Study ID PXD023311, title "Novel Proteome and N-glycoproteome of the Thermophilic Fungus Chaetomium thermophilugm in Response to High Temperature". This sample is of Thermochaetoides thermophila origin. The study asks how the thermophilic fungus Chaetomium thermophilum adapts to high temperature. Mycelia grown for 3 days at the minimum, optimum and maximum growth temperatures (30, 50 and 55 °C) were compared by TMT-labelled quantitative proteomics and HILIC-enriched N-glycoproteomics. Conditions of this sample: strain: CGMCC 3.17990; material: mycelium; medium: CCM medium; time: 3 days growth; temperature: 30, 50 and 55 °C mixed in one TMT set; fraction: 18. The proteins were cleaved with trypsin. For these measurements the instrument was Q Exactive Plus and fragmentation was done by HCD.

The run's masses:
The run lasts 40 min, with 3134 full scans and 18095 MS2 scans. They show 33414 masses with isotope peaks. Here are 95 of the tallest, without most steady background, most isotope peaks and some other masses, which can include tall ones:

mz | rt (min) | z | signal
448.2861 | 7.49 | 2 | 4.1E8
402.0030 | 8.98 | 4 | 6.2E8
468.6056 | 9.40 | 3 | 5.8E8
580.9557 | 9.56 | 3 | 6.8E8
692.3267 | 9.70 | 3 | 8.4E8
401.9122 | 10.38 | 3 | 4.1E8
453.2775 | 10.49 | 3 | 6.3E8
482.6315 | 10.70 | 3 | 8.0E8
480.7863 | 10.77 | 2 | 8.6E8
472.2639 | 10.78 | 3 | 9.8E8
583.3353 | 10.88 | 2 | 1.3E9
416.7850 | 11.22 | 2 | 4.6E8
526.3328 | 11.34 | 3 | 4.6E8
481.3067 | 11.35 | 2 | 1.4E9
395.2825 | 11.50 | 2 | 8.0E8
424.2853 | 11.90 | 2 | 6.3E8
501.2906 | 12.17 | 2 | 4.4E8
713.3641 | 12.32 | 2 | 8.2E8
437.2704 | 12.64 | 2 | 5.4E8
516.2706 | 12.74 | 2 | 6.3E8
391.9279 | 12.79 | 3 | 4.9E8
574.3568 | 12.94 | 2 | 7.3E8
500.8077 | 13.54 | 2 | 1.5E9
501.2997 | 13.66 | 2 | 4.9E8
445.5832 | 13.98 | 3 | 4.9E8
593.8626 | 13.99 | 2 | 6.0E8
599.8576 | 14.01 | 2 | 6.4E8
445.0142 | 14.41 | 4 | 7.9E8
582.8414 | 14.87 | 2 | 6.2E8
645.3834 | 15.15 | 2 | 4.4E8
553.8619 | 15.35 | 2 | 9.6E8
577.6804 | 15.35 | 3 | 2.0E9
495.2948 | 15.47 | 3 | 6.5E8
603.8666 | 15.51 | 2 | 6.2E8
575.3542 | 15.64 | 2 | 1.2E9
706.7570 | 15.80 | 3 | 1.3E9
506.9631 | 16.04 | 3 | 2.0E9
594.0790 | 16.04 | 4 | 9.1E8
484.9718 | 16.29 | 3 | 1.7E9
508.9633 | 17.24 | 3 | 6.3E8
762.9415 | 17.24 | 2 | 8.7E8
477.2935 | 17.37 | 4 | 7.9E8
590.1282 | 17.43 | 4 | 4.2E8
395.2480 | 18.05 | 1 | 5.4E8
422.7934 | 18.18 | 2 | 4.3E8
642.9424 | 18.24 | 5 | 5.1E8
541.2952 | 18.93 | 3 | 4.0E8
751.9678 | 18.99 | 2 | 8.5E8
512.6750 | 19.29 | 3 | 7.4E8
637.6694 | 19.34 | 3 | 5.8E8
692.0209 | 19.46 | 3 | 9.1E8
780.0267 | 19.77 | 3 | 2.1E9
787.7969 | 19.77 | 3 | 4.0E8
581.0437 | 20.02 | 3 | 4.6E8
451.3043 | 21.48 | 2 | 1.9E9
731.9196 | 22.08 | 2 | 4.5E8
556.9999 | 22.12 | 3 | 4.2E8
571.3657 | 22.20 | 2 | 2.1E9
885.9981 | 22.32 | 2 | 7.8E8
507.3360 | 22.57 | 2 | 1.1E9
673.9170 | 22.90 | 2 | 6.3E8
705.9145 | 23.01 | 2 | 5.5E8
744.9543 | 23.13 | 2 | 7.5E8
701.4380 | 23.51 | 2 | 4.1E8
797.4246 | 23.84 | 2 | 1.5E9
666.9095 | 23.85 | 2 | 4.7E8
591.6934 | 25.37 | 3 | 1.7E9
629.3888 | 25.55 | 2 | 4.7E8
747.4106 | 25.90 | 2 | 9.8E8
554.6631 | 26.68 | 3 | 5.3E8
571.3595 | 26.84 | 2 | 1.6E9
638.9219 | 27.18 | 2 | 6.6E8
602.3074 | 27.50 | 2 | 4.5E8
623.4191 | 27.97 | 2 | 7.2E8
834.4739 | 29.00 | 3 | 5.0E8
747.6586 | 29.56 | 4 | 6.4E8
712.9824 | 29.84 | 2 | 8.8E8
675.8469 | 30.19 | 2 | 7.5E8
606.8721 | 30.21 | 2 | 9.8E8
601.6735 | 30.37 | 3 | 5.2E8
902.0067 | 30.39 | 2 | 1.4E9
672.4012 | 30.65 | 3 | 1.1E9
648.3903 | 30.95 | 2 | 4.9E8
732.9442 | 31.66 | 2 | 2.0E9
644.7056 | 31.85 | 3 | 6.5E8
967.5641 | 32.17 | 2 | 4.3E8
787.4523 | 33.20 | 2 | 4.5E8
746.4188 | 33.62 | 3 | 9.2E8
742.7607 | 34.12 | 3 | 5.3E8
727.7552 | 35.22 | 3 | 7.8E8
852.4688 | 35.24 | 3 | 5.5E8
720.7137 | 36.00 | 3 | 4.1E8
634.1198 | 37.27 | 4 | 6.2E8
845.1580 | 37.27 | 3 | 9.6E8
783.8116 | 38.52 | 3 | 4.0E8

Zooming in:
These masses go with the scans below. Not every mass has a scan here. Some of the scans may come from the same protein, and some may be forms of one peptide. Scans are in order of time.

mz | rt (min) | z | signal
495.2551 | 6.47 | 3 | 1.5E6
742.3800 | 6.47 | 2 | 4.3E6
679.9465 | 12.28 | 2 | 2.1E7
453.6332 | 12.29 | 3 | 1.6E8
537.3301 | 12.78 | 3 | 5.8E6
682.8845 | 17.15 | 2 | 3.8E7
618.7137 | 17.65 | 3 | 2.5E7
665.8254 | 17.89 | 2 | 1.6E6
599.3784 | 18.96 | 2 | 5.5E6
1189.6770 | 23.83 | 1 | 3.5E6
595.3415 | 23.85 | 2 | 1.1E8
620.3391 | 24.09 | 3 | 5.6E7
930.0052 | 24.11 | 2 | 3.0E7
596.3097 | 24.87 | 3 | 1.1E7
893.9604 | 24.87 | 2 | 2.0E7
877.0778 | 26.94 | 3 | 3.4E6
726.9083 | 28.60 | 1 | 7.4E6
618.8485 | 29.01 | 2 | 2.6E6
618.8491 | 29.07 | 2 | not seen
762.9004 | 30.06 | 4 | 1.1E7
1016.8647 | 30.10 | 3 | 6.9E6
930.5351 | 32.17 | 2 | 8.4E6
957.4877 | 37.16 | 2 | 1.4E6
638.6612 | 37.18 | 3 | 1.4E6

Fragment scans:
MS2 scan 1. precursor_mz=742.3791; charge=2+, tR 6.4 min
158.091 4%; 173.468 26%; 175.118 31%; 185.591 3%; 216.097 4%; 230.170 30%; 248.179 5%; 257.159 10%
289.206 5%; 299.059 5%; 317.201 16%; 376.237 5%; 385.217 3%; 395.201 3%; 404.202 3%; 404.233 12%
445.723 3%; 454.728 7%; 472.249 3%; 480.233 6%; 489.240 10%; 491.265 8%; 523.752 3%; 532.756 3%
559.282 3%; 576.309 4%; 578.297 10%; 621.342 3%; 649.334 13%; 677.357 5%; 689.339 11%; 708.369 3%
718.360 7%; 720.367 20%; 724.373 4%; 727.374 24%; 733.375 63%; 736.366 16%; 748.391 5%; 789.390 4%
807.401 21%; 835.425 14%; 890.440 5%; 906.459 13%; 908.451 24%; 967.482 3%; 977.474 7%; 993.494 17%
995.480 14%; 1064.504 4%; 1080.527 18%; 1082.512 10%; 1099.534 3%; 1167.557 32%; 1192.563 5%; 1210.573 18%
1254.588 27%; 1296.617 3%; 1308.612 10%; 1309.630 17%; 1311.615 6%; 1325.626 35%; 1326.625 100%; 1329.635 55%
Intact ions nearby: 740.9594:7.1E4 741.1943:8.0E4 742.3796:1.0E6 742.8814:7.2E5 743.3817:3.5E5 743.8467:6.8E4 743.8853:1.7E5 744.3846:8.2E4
Fragment matches: y1-NH3 (158.09); y1 (175.12); int. SQ (216.10); cleaved tag (230.17); y2-NH3 (257.16); a1 (289.21); b1 (317.20); a2 (376.24); y3-NH3 (385.22); b2 (404.23); y4-NH3 (472.25); b3 (491.27); y5-NH3 (559.28); y5 (576.31); b4 (578.30); a5 (621.34); b5 (649.33); y6 (677.36); a6 (708.37); b6-H2O (718.36); precursor-H2O++ (733.38); b6 (736.37); y7 (748.39); b7-H2O (789.39); b7 (807.40); y8 (835.43); b8-H2O (890.44); y9 (906.46); b8 (908.45); a9 (967.48); b9-H2O (977.47); y10 (993.49); b9 (995.48); b10-H2O (1064.50); y11 (1080.53); b10 (1082.51); y12 (1167.56); b11-H2O (1192.56); b11 (1210.57); b12 (1309.63)
Putative IDs:
* (+229.16)-SSSSASATSSQVR, probability 0.99

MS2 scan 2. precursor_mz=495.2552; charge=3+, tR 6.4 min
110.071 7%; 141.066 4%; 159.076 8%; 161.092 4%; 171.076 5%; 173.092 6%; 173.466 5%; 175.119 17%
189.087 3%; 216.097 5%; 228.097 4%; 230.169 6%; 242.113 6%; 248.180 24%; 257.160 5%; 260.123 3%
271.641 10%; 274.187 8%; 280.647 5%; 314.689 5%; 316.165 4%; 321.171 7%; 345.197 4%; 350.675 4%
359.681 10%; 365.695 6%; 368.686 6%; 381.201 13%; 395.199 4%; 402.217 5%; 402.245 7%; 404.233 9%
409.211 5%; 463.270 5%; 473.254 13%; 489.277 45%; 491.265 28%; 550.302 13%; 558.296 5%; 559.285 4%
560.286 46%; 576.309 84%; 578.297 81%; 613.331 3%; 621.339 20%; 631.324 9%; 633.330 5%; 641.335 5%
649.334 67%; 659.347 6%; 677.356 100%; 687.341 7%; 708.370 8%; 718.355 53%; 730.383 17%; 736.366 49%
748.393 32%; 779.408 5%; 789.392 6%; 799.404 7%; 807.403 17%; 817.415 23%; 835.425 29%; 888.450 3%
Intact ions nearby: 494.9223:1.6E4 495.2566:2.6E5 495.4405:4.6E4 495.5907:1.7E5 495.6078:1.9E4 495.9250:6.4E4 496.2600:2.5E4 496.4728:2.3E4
The same neutral mass as scan 1, in a different charge state and at about the same time. Shared peaks include scan 1's b5, b6, b7, y1, y5, y6, y7 and y8.
Fragment matches: int. SA-H2O (141.07); int. SA (159.08); int. TS-CO (161.09); int. TS-H2O (171.08); int. AT (173.09); y1 (175.12); int. TS (189.09); int. SQ (216.10); cleaved tag (230.17); int. SAT-H2O (242.11); y2-NH3 (257.16); int. SAT (260.12); y2 (274.19); y7-H2O++ (365.70); y3 (402.25); b2 (404.23); y8-H2O++ (409.21); a3 (463.27); b3-H2O (473.25); y4 (489.28); b3 (491.27); a4 (550.30); y5-H2O (558.30); y5-NH3 (559.29); b4-H2O (560.29); y5 (576.31); b4 (578.30); a5 (621.34); b5-H2O (631.32); b5 (649.33); y6-H2O (659.35); y6 (677.36); a6 (708.37); b6-H2O (718.36); y7-H2O (730.38); b6 (736.37); y7 (748.39); a7 (779.41); b7-H2O (789.39); b7 (807.40); y8-H2O (817.42); y8 (835.43); y9-H2O (888.45)
Putative IDs:
* (+229.16)-SSSSASATSSQVR, probability 0.99

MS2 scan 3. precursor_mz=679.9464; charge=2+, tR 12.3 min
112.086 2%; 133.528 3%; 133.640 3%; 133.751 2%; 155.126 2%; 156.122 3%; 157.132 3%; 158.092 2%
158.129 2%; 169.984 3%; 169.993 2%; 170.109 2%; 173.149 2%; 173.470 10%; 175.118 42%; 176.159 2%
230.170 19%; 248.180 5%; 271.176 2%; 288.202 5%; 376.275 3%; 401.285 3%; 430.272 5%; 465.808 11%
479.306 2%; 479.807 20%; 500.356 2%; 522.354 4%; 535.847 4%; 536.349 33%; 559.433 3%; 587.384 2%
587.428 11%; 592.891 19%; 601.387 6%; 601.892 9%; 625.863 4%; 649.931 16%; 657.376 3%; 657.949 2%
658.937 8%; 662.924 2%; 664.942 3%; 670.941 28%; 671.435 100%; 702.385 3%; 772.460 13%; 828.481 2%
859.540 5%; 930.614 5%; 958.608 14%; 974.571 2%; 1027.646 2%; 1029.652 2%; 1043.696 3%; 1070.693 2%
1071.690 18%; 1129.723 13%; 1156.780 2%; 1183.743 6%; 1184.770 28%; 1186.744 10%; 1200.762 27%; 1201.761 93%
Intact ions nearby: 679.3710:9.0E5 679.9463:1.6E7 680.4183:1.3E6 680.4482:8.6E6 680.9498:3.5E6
Fragment matches: R-NH3 immonium (112.09); y1-NH3 (158.09); y1 (175.12); cleaved tag (230.17); y2-NH3 (271.18); y2 (288.20); y3 (401.29); b4++ (430.27); b5++ (479.81); y4 (500.36); b6++ (536.35); a1 (559.43); y5 (587.38); b1 (587.43); b7++ (592.89); precursor-H2O++ (670.94); precursor-NH3++ (671.44); y7 (772.46); b4 (859.54); a5 (930.61); b5 (958.61); a6 (1043.70); b6 (1071.69); a7 (1156.78); b7 (1184.77)
Putative IDs:
* (+229.16)-K(+229.16)GQSVILR, probability 0.99

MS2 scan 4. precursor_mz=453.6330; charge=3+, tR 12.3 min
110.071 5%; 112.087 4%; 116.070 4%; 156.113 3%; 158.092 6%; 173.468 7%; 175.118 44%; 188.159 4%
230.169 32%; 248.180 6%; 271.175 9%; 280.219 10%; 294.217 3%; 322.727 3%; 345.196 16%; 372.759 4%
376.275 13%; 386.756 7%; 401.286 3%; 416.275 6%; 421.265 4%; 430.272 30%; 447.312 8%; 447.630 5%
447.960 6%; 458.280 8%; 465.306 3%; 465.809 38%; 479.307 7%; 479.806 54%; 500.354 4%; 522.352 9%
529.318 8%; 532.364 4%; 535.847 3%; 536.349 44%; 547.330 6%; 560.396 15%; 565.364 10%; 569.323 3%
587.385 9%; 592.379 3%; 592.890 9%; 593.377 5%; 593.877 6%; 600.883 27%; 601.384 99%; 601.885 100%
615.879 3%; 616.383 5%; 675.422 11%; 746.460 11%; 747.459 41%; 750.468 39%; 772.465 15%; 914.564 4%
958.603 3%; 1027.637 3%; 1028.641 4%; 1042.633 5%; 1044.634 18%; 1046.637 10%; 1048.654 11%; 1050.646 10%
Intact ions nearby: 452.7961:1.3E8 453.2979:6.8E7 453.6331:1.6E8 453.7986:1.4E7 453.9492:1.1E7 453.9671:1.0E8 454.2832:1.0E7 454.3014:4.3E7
The same neutral mass as scan 3, at another charge and at about the same time. Shared peaks include that scan's b5++, b6++, b7++, y1, y3, y4, y5 and y7.
Fragment matches: R-NH3 immonium (112.09); y1-NH3 (158.09); y1 (175.12); cleaved tag (230.17); y2-NH3 (271.18); b1++ (294.22); b2++ (322.73); b3++ (386.76); y3 (401.29); b4-H2O++ (421.27); b4++ (430.27); precursor-H2O+++ (447.63); precursor-NH3+++ (447.96); b5++ (479.81); y4 (500.35); b6++ (536.35); y5 (587.39); b7++ (592.89); y7 (772.47); b5 (958.60)
Putative IDs:
* (+229.16)-K(+229.16)GQSVILR, probability 0.99

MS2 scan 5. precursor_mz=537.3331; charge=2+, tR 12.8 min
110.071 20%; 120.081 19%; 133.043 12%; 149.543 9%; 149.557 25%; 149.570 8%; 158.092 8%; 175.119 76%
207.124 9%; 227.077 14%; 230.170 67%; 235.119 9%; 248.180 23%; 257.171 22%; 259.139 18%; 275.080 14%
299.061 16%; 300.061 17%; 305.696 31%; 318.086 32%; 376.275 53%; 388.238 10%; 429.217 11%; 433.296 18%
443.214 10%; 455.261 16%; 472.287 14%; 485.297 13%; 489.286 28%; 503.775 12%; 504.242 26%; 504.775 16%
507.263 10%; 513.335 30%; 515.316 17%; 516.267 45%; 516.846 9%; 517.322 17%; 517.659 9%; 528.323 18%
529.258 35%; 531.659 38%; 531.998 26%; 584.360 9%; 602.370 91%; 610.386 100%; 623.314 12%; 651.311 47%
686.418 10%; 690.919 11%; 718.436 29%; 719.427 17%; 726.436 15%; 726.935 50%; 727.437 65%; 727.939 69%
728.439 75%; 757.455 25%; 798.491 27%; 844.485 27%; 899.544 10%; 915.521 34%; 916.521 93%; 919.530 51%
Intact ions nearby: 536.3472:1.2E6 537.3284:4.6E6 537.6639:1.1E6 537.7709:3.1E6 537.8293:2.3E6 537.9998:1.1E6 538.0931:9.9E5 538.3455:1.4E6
Fragment matches: y1-NH3 (158.09); y1 (175.12); cleaved tag (230.17); y2-NH3 (259.14); b2 (388.24); y4-NH3 (455.26); y4 (472.29); b3 (489.29); precursor-H2O++ (528.32); b4-H2O (584.36); b4 (602.37); y6 (686.42); y7 (757.46); b6 (798.49); b7 (899.54)
Putative IDs:
* (+229.16)-SATLPVTR, probability 0.80
* anything else, probability 0.20

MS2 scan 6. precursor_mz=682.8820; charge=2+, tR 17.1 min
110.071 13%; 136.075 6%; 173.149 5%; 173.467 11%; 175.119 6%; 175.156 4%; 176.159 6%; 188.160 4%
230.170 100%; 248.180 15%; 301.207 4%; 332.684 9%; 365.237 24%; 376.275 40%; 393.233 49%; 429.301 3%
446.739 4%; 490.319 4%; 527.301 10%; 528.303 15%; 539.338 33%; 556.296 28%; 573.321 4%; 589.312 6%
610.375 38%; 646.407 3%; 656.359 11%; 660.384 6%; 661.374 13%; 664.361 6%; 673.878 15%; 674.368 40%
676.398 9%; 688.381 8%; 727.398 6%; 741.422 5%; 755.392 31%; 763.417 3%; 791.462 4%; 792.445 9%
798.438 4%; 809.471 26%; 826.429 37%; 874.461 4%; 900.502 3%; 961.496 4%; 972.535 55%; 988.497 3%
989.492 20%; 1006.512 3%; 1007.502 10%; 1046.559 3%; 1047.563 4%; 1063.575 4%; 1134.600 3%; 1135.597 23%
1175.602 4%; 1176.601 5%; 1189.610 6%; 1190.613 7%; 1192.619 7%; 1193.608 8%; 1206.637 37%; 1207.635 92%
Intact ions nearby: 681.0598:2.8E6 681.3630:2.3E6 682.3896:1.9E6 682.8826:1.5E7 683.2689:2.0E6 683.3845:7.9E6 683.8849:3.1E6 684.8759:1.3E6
Fragment matches: Y immonium (136.08); cleaved tag (230.17); a1 (365.24); y1 (376.28); b1 (393.23); a2 (528.30); y2 (539.34); b2 (556.30); y3 (610.38); a3 (656.36); precursor-H2O++ (673.88); precursor-NH3++ (674.37); a4 (727.40); b4 (755.39); y5-NH3 (792.45); a5 (798.44); y5 (809.47); b5 (826.43); a6 (961.50); y6 (972.54); b6 (989.49)
Putative IDs:
* (+229.16)-YYQAAYK(+229.16), probability 0.98

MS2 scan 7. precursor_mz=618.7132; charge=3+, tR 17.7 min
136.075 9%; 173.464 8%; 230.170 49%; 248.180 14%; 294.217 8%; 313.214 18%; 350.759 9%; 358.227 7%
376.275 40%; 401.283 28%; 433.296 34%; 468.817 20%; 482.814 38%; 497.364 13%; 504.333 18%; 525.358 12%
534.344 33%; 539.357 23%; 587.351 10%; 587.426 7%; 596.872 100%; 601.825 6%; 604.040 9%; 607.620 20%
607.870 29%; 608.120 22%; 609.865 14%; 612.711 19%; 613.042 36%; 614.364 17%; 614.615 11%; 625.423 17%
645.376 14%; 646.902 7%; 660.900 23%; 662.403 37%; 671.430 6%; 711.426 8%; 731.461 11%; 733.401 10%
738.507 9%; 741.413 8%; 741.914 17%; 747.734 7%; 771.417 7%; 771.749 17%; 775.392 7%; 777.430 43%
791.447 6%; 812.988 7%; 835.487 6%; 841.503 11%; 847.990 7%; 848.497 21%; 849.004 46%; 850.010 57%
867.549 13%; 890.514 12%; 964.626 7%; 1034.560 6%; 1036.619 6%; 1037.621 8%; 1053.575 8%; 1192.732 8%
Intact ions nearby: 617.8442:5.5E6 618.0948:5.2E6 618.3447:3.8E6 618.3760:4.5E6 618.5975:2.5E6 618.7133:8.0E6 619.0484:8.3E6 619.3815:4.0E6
Fragment matches: Y immonium (136.08); cleaved tag (230.17); b1++ (294.22); b2++ (350.76); y1 (376.28); b3++ (401.28); y2 (433.30); b4++ (482.81); y3 (534.34); b5++ (539.36); b1 (587.43); b6++ (596.87); precursor-H2O+++ (612.71); precursor-NH3+++ (613.04); y4-NH3 (645.38); b7++ (660.90); y4 (662.40); b8++ (711.43); y5 (777.43); y6 (890.51); b4 (964.63); y7 (1053.58); b6 (1192.73)
Putative IDs:
* (+229.16)-K(+229.16)LTYIDQTGK(+229.16), probability 0.99

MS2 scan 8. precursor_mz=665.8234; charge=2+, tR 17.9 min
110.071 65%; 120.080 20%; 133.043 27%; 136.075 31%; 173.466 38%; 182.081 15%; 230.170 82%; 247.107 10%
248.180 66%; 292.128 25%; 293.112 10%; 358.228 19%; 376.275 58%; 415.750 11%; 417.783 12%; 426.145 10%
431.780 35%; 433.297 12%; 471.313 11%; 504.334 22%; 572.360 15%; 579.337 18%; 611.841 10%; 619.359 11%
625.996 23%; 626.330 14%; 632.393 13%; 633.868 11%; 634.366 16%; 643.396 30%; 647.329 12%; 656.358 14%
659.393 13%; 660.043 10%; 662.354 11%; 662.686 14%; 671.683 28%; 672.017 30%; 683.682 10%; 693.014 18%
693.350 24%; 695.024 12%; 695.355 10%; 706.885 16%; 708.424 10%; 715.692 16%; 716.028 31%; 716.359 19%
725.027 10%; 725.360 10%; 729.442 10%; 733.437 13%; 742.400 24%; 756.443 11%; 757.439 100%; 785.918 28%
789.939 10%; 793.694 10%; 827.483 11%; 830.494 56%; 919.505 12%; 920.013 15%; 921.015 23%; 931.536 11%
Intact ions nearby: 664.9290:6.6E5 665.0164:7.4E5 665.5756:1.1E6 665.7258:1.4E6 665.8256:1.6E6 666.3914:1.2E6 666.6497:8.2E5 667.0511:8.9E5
Fragment matches: no ion series assigned
Putative IDs: no reliable match

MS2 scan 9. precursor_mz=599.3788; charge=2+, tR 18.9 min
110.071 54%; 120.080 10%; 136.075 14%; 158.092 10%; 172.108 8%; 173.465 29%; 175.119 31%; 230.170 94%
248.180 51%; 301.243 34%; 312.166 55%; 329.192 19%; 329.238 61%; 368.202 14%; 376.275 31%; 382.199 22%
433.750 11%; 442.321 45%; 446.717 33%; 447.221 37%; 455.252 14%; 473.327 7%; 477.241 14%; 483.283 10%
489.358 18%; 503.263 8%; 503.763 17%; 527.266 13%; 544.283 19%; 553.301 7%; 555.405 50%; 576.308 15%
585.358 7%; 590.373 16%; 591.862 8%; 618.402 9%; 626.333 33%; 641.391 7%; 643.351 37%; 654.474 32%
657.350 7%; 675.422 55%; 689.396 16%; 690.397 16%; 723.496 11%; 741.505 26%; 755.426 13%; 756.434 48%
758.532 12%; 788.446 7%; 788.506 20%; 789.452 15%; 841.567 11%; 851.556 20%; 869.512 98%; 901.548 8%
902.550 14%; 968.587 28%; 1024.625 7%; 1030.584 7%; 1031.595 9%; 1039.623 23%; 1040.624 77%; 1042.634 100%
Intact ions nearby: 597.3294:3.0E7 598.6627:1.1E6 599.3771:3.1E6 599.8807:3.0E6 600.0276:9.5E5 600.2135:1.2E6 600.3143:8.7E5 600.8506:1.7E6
Fragment matches: y1-NH3 (158.09); y1 (175.12); cleaved tag (230.17); a1 (301.24); y3-NH3 (312.17); y3 (329.19); b1 (329.24); b2 (442.32); y5 (544.28); b3 (555.41); precursor-H2O++ (590.37); y6 (643.35); b4 (654.47); b5-H2O (723.50); b5 (741.51); y7 (756.43); b6-H2O (851.56); y8 (869.51)
Putative IDs:
* (+229.16)-VLIVSQPGR, probability 0.99

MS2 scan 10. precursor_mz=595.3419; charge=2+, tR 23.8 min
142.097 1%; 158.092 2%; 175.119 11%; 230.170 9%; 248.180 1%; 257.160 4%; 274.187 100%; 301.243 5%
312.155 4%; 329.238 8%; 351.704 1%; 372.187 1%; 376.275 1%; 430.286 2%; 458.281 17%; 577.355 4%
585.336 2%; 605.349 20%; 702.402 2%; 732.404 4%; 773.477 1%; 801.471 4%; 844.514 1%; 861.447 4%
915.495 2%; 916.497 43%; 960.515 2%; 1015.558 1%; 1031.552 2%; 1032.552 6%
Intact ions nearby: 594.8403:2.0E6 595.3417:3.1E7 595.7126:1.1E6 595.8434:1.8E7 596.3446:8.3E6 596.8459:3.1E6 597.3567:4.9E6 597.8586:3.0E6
Fragment matches: y1-NH3 (158.09); y1 (175.12); cleaved tag (230.17); y2-NH3 (257.16); y2 (274.19); a1 (301.24); int. PVD (312.16); b1 (329.24); y3-NH3 (372.19); a2 (430.29); b2 (458.28); a3 (577.36); y5 (585.34); b3 (605.35); b4 (702.40); y6 (732.40); a5 (773.48); b5 (801.47); y7 (861.45); b6 (916.50); b7 (1015.56)
Putative IDs:
* (+229.16)-VEFPVDVR, probability 0.99

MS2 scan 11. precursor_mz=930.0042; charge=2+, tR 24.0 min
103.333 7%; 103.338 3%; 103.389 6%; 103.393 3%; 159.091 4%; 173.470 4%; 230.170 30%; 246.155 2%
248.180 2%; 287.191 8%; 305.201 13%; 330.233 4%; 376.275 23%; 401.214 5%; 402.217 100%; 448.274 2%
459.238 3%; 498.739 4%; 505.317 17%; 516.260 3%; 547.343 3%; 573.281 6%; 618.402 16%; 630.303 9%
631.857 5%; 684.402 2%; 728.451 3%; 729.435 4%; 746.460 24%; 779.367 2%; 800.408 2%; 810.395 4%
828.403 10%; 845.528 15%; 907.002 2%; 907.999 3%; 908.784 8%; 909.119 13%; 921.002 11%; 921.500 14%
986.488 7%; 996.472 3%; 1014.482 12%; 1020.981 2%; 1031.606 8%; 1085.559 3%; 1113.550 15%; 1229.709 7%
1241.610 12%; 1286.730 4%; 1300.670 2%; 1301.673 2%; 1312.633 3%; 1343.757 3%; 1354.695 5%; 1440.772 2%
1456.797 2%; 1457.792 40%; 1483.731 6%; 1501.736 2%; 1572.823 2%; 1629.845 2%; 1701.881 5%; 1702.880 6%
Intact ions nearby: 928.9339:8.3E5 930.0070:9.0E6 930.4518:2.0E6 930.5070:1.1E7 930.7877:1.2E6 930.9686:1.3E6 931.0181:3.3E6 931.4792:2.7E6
Fragment matches: W immonium (159.09); cleaved tag (230.17); b1 (287.19); y1 (376.28); b2 (402.22); b3 (459.24); y2 (505.32); b4 (516.26); b5 (573.28); y3 (618.40); b6 (630.30); y4-H2O (728.45); y4-NH3 (729.44); y4 (746.46); a8 (800.41); b8-H2O (810.40); b8 (828.40); y5 (845.53); precursor-H2O++ (921.00); precursor-NH3++ (921.50); a9 (986.49); b9-H2O (996.47); b9 (1014.48); y6 (1031.61); a10 (1085.56); b10 (1113.55); y8 (1229.71); b11 (1241.61); y9 (1286.73); y10 (1343.76); b12 (1354.70); y12-NH3 (1440.77); y12 (1457.79); b13 (1483.73); y13 (1572.82)
Putative IDs:
* (+229.16)-GDGGGGPTWVQIEK(+229.16), probability 0.99

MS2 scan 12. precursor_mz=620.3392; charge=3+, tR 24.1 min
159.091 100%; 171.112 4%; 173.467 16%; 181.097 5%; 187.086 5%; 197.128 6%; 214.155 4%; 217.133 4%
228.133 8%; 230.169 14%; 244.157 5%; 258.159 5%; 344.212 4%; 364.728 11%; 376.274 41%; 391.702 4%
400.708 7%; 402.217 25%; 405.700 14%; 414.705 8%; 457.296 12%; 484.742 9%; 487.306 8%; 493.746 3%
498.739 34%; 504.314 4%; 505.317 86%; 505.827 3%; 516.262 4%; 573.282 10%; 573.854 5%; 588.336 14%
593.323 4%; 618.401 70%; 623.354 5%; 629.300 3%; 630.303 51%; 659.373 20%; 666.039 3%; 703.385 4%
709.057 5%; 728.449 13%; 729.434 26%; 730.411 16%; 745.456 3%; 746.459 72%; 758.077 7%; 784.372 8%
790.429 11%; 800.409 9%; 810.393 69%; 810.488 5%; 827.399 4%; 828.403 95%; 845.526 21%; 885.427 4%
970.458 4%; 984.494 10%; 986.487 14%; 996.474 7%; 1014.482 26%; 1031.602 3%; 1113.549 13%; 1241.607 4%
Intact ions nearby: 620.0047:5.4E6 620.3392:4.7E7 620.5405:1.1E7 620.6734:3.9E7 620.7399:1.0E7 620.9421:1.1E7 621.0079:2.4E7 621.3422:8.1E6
The same neutral mass as scan 11, in a different charge state and at about the same time. Shared peaks include that scan's b10, b11, y1, y2, y3, y4, y5 and y6.
Fragment matches: W immonium (159.09); int. VQ (228.13); cleaved tag (230.17); y2-H2O++ (244.16); y4-H2O++ (364.73); y1 (376.27); b2 (402.22); y2-H2O (487.31); y2 (505.32); b4 (516.26); b5 (573.28); y3 (618.40); b6 (630.30); y4-H2O (728.45); y4-NH3 (729.43); y4 (746.46); a8 (800.41); b8-H2O (810.39); b8 (828.40); y5 (845.53); a9 (986.49); b9-H2O (996.47); b9 (1014.48); y6 (1031.60); b10 (1113.55); b11 (1241.61)
Putative IDs:
* (+229.16)-GDGGGGPTWVQIEK(+229.16), probability 0.99

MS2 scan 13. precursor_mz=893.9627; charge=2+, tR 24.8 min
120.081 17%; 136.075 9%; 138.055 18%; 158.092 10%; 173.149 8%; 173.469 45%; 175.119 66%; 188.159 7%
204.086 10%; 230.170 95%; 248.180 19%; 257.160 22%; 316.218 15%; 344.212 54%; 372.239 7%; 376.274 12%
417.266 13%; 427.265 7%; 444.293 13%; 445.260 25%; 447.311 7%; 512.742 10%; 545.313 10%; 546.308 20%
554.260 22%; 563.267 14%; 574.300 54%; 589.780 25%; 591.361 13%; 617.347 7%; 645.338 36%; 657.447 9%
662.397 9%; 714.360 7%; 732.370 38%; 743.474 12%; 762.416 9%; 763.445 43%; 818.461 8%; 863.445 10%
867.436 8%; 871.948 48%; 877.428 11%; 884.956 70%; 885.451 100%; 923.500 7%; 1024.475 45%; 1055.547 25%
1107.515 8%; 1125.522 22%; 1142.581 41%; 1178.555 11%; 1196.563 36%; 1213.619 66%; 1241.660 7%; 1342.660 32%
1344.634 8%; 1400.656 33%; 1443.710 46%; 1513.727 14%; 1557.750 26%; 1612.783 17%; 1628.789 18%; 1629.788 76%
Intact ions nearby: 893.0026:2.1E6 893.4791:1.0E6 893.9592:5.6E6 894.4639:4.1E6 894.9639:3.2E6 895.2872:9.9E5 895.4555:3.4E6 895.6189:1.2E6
Fragment matches: F immonium (120.08); Y immonium (136.08); y1-NH3 (158.09); y1 (175.12); cleaved tag (230.17); y2-NH3 (257.16); a1 (316.22); b1 (344.21); a2 (417.27); y4-NH3 (427.27); y4 (444.29); b2 (445.26); a3 (546.31); b3 (574.30); y5 (591.36); a4 (617.35); b4 (645.34); y6 (662.40); b5-H2O (714.36); b5 (732.37); y7 (763.45); b6-H2O (877.43); precursor-H2O++ (884.96); precursor-NH3++ (885.45); b7 (1024.48); y9 (1055.55); b8-H2O (1107.52); b8 (1125.52); y10 (1142.58); b9-H2O (1178.56); b9 (1196.56); y11 (1213.62); y12 (1342.66); b11 (1400.66); y13 (1443.71); b12 (1513.73)
Putative IDs:
* (+229.16)-NTEASYETAFGIVR, probability 0.99

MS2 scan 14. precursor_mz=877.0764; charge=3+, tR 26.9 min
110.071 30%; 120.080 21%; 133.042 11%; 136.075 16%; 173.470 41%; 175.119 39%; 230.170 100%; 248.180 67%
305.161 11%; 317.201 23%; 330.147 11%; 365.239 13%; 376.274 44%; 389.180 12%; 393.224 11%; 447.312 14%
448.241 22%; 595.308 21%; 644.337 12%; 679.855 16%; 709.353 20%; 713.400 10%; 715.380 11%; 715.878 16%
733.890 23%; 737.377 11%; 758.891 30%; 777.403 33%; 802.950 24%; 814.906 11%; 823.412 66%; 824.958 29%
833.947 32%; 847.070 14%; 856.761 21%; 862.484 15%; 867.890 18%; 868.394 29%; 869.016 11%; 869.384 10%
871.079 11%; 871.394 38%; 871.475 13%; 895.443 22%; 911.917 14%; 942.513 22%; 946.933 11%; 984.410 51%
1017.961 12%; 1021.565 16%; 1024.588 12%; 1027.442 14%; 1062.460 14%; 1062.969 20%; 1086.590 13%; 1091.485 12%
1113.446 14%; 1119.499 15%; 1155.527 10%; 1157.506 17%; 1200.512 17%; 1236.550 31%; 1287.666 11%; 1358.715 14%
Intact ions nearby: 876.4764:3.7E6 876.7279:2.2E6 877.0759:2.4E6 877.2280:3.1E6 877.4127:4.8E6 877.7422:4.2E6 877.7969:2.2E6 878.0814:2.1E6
Fragment matches: no ion series assigned
Putative IDs: not identified

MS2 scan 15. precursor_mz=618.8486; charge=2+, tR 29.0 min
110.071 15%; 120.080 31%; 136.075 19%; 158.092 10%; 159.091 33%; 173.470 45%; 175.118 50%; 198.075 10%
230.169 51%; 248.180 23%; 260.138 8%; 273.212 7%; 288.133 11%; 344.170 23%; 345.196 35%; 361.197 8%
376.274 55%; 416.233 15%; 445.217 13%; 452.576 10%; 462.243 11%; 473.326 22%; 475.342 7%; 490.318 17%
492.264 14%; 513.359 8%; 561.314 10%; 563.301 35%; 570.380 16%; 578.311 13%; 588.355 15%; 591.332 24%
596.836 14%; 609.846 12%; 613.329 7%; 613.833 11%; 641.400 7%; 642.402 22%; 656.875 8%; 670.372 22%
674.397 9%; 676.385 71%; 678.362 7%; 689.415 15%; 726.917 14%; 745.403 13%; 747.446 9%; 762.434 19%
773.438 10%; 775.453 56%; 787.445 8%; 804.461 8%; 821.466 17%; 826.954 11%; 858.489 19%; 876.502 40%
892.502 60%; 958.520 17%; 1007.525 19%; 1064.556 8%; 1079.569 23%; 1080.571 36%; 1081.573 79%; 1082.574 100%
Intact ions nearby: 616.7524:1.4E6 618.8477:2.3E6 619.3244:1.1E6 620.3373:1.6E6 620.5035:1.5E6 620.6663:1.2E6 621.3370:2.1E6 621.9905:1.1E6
Fragment matches: F immonium (120.08); y1-NH3 (158.09); W immonium (159.09); y1 (175.12); cleaved tag (230.17); y2-NH3 (344.17); b1 (345.20); y2 (361.20); b2 (416.23); y3-NH3 (445.22); y3 (462.24); y4 (561.31); b3 (563.30); precursor-H2O++ (609.85); y5 (674.40); b4 (676.39); b5 (775.45); y6 (821.47); b6-H2O (858.49); b6 (876.50); y7 (892.50)
Putative IDs:
* (+229.16)-DAFLVTWR, probability 0.99

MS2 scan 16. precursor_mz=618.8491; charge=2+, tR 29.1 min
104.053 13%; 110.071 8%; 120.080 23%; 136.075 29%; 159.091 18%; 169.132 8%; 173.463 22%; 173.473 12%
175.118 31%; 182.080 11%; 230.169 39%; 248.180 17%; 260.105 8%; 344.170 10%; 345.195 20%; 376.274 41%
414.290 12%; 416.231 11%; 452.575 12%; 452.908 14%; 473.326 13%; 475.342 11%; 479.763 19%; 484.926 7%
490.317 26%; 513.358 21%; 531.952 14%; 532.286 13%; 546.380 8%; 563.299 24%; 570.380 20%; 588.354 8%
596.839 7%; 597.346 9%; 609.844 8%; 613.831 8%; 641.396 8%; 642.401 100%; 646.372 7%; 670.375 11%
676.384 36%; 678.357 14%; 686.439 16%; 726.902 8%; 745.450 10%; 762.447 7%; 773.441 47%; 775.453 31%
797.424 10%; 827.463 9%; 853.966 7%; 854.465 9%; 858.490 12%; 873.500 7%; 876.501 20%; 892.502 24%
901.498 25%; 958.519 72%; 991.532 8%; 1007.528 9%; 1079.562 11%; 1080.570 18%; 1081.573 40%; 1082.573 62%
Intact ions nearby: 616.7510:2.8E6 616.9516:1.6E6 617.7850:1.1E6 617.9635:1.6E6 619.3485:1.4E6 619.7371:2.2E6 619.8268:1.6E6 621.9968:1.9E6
The same precursor as scan 15 and at about the same time. The peaks in common include scan 15's b1, b2, b3, b4, b5, b6, y1 and y7.
Fragment matches: F immonium (120.08); W immonium (159.09); y1 (175.12); cleaved tag (230.17); y2-NH3 (344.17); b1 (345.20); b2 (416.23); b3 (563.30); precursor-H2O++ (609.84); b4 (676.38); b5 (775.45); b6-H2O (858.49); b6 (876.50); y7 (892.50)
Putative IDs:
* (+229.16)-DAFLVTWR, probability 0.99

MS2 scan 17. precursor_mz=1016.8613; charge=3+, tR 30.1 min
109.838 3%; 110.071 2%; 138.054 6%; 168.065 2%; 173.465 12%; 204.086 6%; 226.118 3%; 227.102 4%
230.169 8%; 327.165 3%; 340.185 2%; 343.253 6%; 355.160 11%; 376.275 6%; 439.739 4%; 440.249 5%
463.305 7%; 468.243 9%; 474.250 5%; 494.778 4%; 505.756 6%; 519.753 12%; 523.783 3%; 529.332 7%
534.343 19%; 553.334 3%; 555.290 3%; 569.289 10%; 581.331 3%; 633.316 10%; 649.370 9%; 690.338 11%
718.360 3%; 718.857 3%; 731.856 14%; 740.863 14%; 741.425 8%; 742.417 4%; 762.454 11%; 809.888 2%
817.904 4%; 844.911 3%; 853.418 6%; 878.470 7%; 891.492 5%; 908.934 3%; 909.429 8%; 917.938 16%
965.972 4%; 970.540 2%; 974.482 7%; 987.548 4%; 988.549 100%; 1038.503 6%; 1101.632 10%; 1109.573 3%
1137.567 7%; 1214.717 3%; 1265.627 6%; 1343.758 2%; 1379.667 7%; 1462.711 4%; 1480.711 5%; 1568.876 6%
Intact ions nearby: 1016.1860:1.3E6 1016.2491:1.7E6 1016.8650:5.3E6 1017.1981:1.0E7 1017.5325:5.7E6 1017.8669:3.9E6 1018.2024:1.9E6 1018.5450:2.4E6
Fragment matches: H immonium (110.07); int. PGA (226.12); int. PE (227.10); cleaved tag (230.17); int. TPGA (327.17); int. IPE (340.19); b1 (343.25); int. PGAE (355.16); y1 (376.28); b5++ (439.74); y2 (463.31); int. PGAEL (468.24); y7++ (494.78); b6++ (519.75); b2 (529.33); y3 (534.34); b7++ (569.29); int. PGAELI (581.33); b8++ (633.32); y4 (649.37); b9++ (690.34); b10-H2O++ (731.86); b10++ (740.86); y5 (762.45); b12++ (817.90); b13-NH3++ (844.91); b13++ (853.42); b5 (878.47); y6 (891.49); b14-H2O++ (908.93); b14-NH3++ (909.43); b14++ (917.94); b15-NH3++ (965.97); y7-H2O (970.54); b15++ (974.48); y7 (988.55); b6 (1038.50); y8 (1101.63); a7 (1109.57); b7 (1137.57); y9 (1214.72); b8 (1265.63); y10 (1343.76); b9 (1379.67); b10-H2O (1462.71); b10 (1480.71); y13 (1568.88)
Putative IDs:
* (+229.16)-LWPDHC(+57.02)VQNTPGAELIPELDASK(+229.16), probability 0.99

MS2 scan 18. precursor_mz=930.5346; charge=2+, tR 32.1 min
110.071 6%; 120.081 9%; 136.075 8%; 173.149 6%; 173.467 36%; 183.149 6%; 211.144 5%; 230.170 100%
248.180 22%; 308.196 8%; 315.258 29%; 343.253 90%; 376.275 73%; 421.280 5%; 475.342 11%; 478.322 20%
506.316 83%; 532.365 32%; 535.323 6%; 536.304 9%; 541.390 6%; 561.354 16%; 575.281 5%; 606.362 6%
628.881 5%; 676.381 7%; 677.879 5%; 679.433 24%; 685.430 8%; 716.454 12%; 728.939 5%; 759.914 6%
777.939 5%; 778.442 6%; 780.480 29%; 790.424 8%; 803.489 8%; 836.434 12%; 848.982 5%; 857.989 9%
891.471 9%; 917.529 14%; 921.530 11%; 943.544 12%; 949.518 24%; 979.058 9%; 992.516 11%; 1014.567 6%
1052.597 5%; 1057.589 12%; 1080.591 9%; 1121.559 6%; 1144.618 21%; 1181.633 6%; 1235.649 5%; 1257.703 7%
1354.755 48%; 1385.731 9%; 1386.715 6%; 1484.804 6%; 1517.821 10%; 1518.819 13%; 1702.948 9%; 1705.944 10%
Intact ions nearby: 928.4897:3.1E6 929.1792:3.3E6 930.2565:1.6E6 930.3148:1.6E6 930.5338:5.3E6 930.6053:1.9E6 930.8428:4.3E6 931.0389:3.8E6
Fragment matches: F immonium (120.08); Y immonium (136.08); int. PL-CO (183.15); int. PL (211.14); cleaved tag (230.17); a1 (315.26); b1 (343.25); y1 (376.28); y2 (475.34); a2 (478.32); b2 (506.32); y3 (532.37); int. PLSNY (575.28); y10++ (677.88); y4 (679.43); b4 (716.45); y5 (780.48); b5 (803.49); b6 (917.53); precursor-H2O++ (921.53); y6 (943.54); a7 (1052.60); y7 (1057.59); b7 (1080.59); y8 (1144.62); b8 (1181.63); y9 (1257.70); y10 (1354.76); b10 (1385.73); b11 (1484.80); y11 (1517.82); y11 M+1 (1518.82)
Putative IDs:
* (+229.16)-LYPLSNYTFGVK(+229.16), probability 0.99

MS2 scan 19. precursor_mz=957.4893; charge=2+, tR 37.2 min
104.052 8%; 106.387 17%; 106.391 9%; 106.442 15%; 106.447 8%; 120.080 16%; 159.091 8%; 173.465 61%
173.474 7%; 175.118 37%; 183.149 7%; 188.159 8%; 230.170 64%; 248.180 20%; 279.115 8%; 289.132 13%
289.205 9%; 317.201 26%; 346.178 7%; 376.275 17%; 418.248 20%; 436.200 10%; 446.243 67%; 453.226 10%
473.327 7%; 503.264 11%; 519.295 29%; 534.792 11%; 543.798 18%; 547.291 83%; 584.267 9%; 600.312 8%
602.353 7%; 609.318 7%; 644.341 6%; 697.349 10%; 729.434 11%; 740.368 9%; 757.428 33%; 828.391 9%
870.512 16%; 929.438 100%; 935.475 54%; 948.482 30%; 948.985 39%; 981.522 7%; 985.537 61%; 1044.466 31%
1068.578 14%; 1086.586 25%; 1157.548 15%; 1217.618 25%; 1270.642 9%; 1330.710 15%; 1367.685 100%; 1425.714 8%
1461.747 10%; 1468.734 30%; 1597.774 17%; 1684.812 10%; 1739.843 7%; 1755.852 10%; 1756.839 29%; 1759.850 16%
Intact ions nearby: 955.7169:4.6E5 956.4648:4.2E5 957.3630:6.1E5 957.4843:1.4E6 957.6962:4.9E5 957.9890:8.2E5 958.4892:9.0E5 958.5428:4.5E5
Fragment matches: M immonium (104.05); F immonium (120.08); y1 (175.12); cleaved tag (230.17); int. MF (279.12); y2-NH3 (289.13); a1 (289.21); b1 (317.20); int. TMI (346.18); a2 (418.25); y3-NH3 (436.20); b2 (446.24); y3 (453.23); a3 (519.30); b3 (547.29); y4 (584.27); b4 (644.34); y5 (697.35); a5 (729.43); b5 (757.43); y6 (828.39); b6 (870.51); y7 (929.44); precursor-H2O++ (948.48); precursor-H2O++ M+1 (948.99); b7 (985.54); y8 (1044.47); b8-H2O (1068.58); b8 (1086.59); y9 (1157.55); b9 (1217.62); y10 (1270.64); b10 (1330.71); y11 (1367.69); b11 (1461.75); y12 (1468.73); y13 (1597.77); b13 (1739.84)
Putative IDs:
* (+229.16)-SETPLLDTMIMFMR, probability 0.99

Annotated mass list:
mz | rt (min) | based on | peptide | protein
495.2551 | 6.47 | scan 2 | (+229.16)-SSSSASATSSQVR | ubiquitinyl hydrolase 1 (G0SEF8)
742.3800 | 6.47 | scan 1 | (+229.16)-SSSSASATSSQVR | ubiquitinyl hydrolase 1 (G0SEF8)
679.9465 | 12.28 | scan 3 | (+229.16)-K(+229.16)GQSVILR | Alpha-mannosidase (G0SGP6)
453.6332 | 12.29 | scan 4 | (+229.16)-K(+229.16)GQSVILR | Alpha-mannosidase (G0SGP6)
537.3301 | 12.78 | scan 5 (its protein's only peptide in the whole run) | (+229.16)-SATLPVTR (uncertain) | Uncharacterized protein (G0SDL9), if the peptide is right (rests on one peptide)
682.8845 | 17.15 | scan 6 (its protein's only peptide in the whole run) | (+229.16)-YYQAAYK(+229.16) | Cytochrome c oxidase subunit 7 (G0SGW6) (rests on one peptide)
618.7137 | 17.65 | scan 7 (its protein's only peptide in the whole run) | (+229.16)-K(+229.16)LTYIDQTGK(+229.16) | Nudix hydrolase domain-containing protein (G0S3L3) (rests on one peptide)
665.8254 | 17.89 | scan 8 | no label | -
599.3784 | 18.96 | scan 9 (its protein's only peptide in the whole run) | (+229.16)-VLIVSQPGR | Chromo domain-containing protein (G0S7J6) (rests on one peptide)
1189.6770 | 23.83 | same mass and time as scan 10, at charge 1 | (+229.16)-VEFPVDVR | Alpha-mannosidase (G0SGP6)
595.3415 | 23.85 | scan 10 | (+229.16)-VEFPVDVR | Alpha-mannosidase (G0SGP6)
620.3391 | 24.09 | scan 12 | (+229.16)-GDGGGGPTWVQIEK(+229.16) | Alpha-mannosidase (G0SGP6)
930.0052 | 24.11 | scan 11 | (+229.16)-GDGGGGPTWVQIEK(+229.16) | Alpha-mannosidase (G0SGP6)
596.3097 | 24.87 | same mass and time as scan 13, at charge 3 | (+229.16)-NTEASYETAFGIVR | Alpha-mannosidase (G0SGP6)
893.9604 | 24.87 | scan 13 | (+229.16)-NTEASYETAFGIVR | Alpha-mannosidase (G0SGP6)
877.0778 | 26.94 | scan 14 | no label | -
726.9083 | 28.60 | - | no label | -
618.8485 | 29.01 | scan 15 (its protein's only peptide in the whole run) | (+229.16)-DAFLVTWR | AB hydrolase-1 domain-containing protein (G0S2Q1) (rests on one peptide)
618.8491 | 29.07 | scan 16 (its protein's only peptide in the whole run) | (+229.16)-DAFLVTWR | AB hydrolase-1 domain-containing protein (G0S2Q1) (rests on one peptide)
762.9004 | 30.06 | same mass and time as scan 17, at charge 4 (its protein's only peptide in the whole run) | (+229.16)-LWPDHC(+57.02)VQNTPGAELIPELDASK(+229.16) | nicotinamidase (G0SBY9) (rests on one peptide)
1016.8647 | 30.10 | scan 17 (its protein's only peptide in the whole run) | (+229.16)-LWPDHC(+57.02)VQNTPGAELIPELDASK(+229.16) | nicotinamidase (G0SBY9) (rests on one peptide)
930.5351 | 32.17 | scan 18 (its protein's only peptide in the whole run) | (+229.16)-LYPLSNYTFGVK(+229.16) | Cleavage and polyadenylation specificity factor subunit 5 (G0S693) (rests on one peptide)
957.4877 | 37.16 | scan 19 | (+229.16)-SETPLLDTMIMFMR | ubiquitinyl hydrolase 1 (G0SEF8)
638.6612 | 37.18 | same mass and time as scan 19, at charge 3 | (+229.16)-SETPLLDTMIMFMR | ubiquitinyl hydrolase 1 (G0SEF8)

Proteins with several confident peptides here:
- Scans 1, 2 and 19: 2 peptides of ubiquitinyl hydrolase 1 (CTHT_0063590, G0SEF8, Chaetomium thermophilum). These scans cover residues 499-511 and 598-611 of its 1016 residues.
- Scans 3, 4, 10, 11, 12 and 13: 4 peptides of Alpha-mannosidase (CTHT_0067100, G0SGP6, Chaetomium thermophilum). These scans cover residues 494-507, 845-866 and 1013-1020 of its 1079 residues.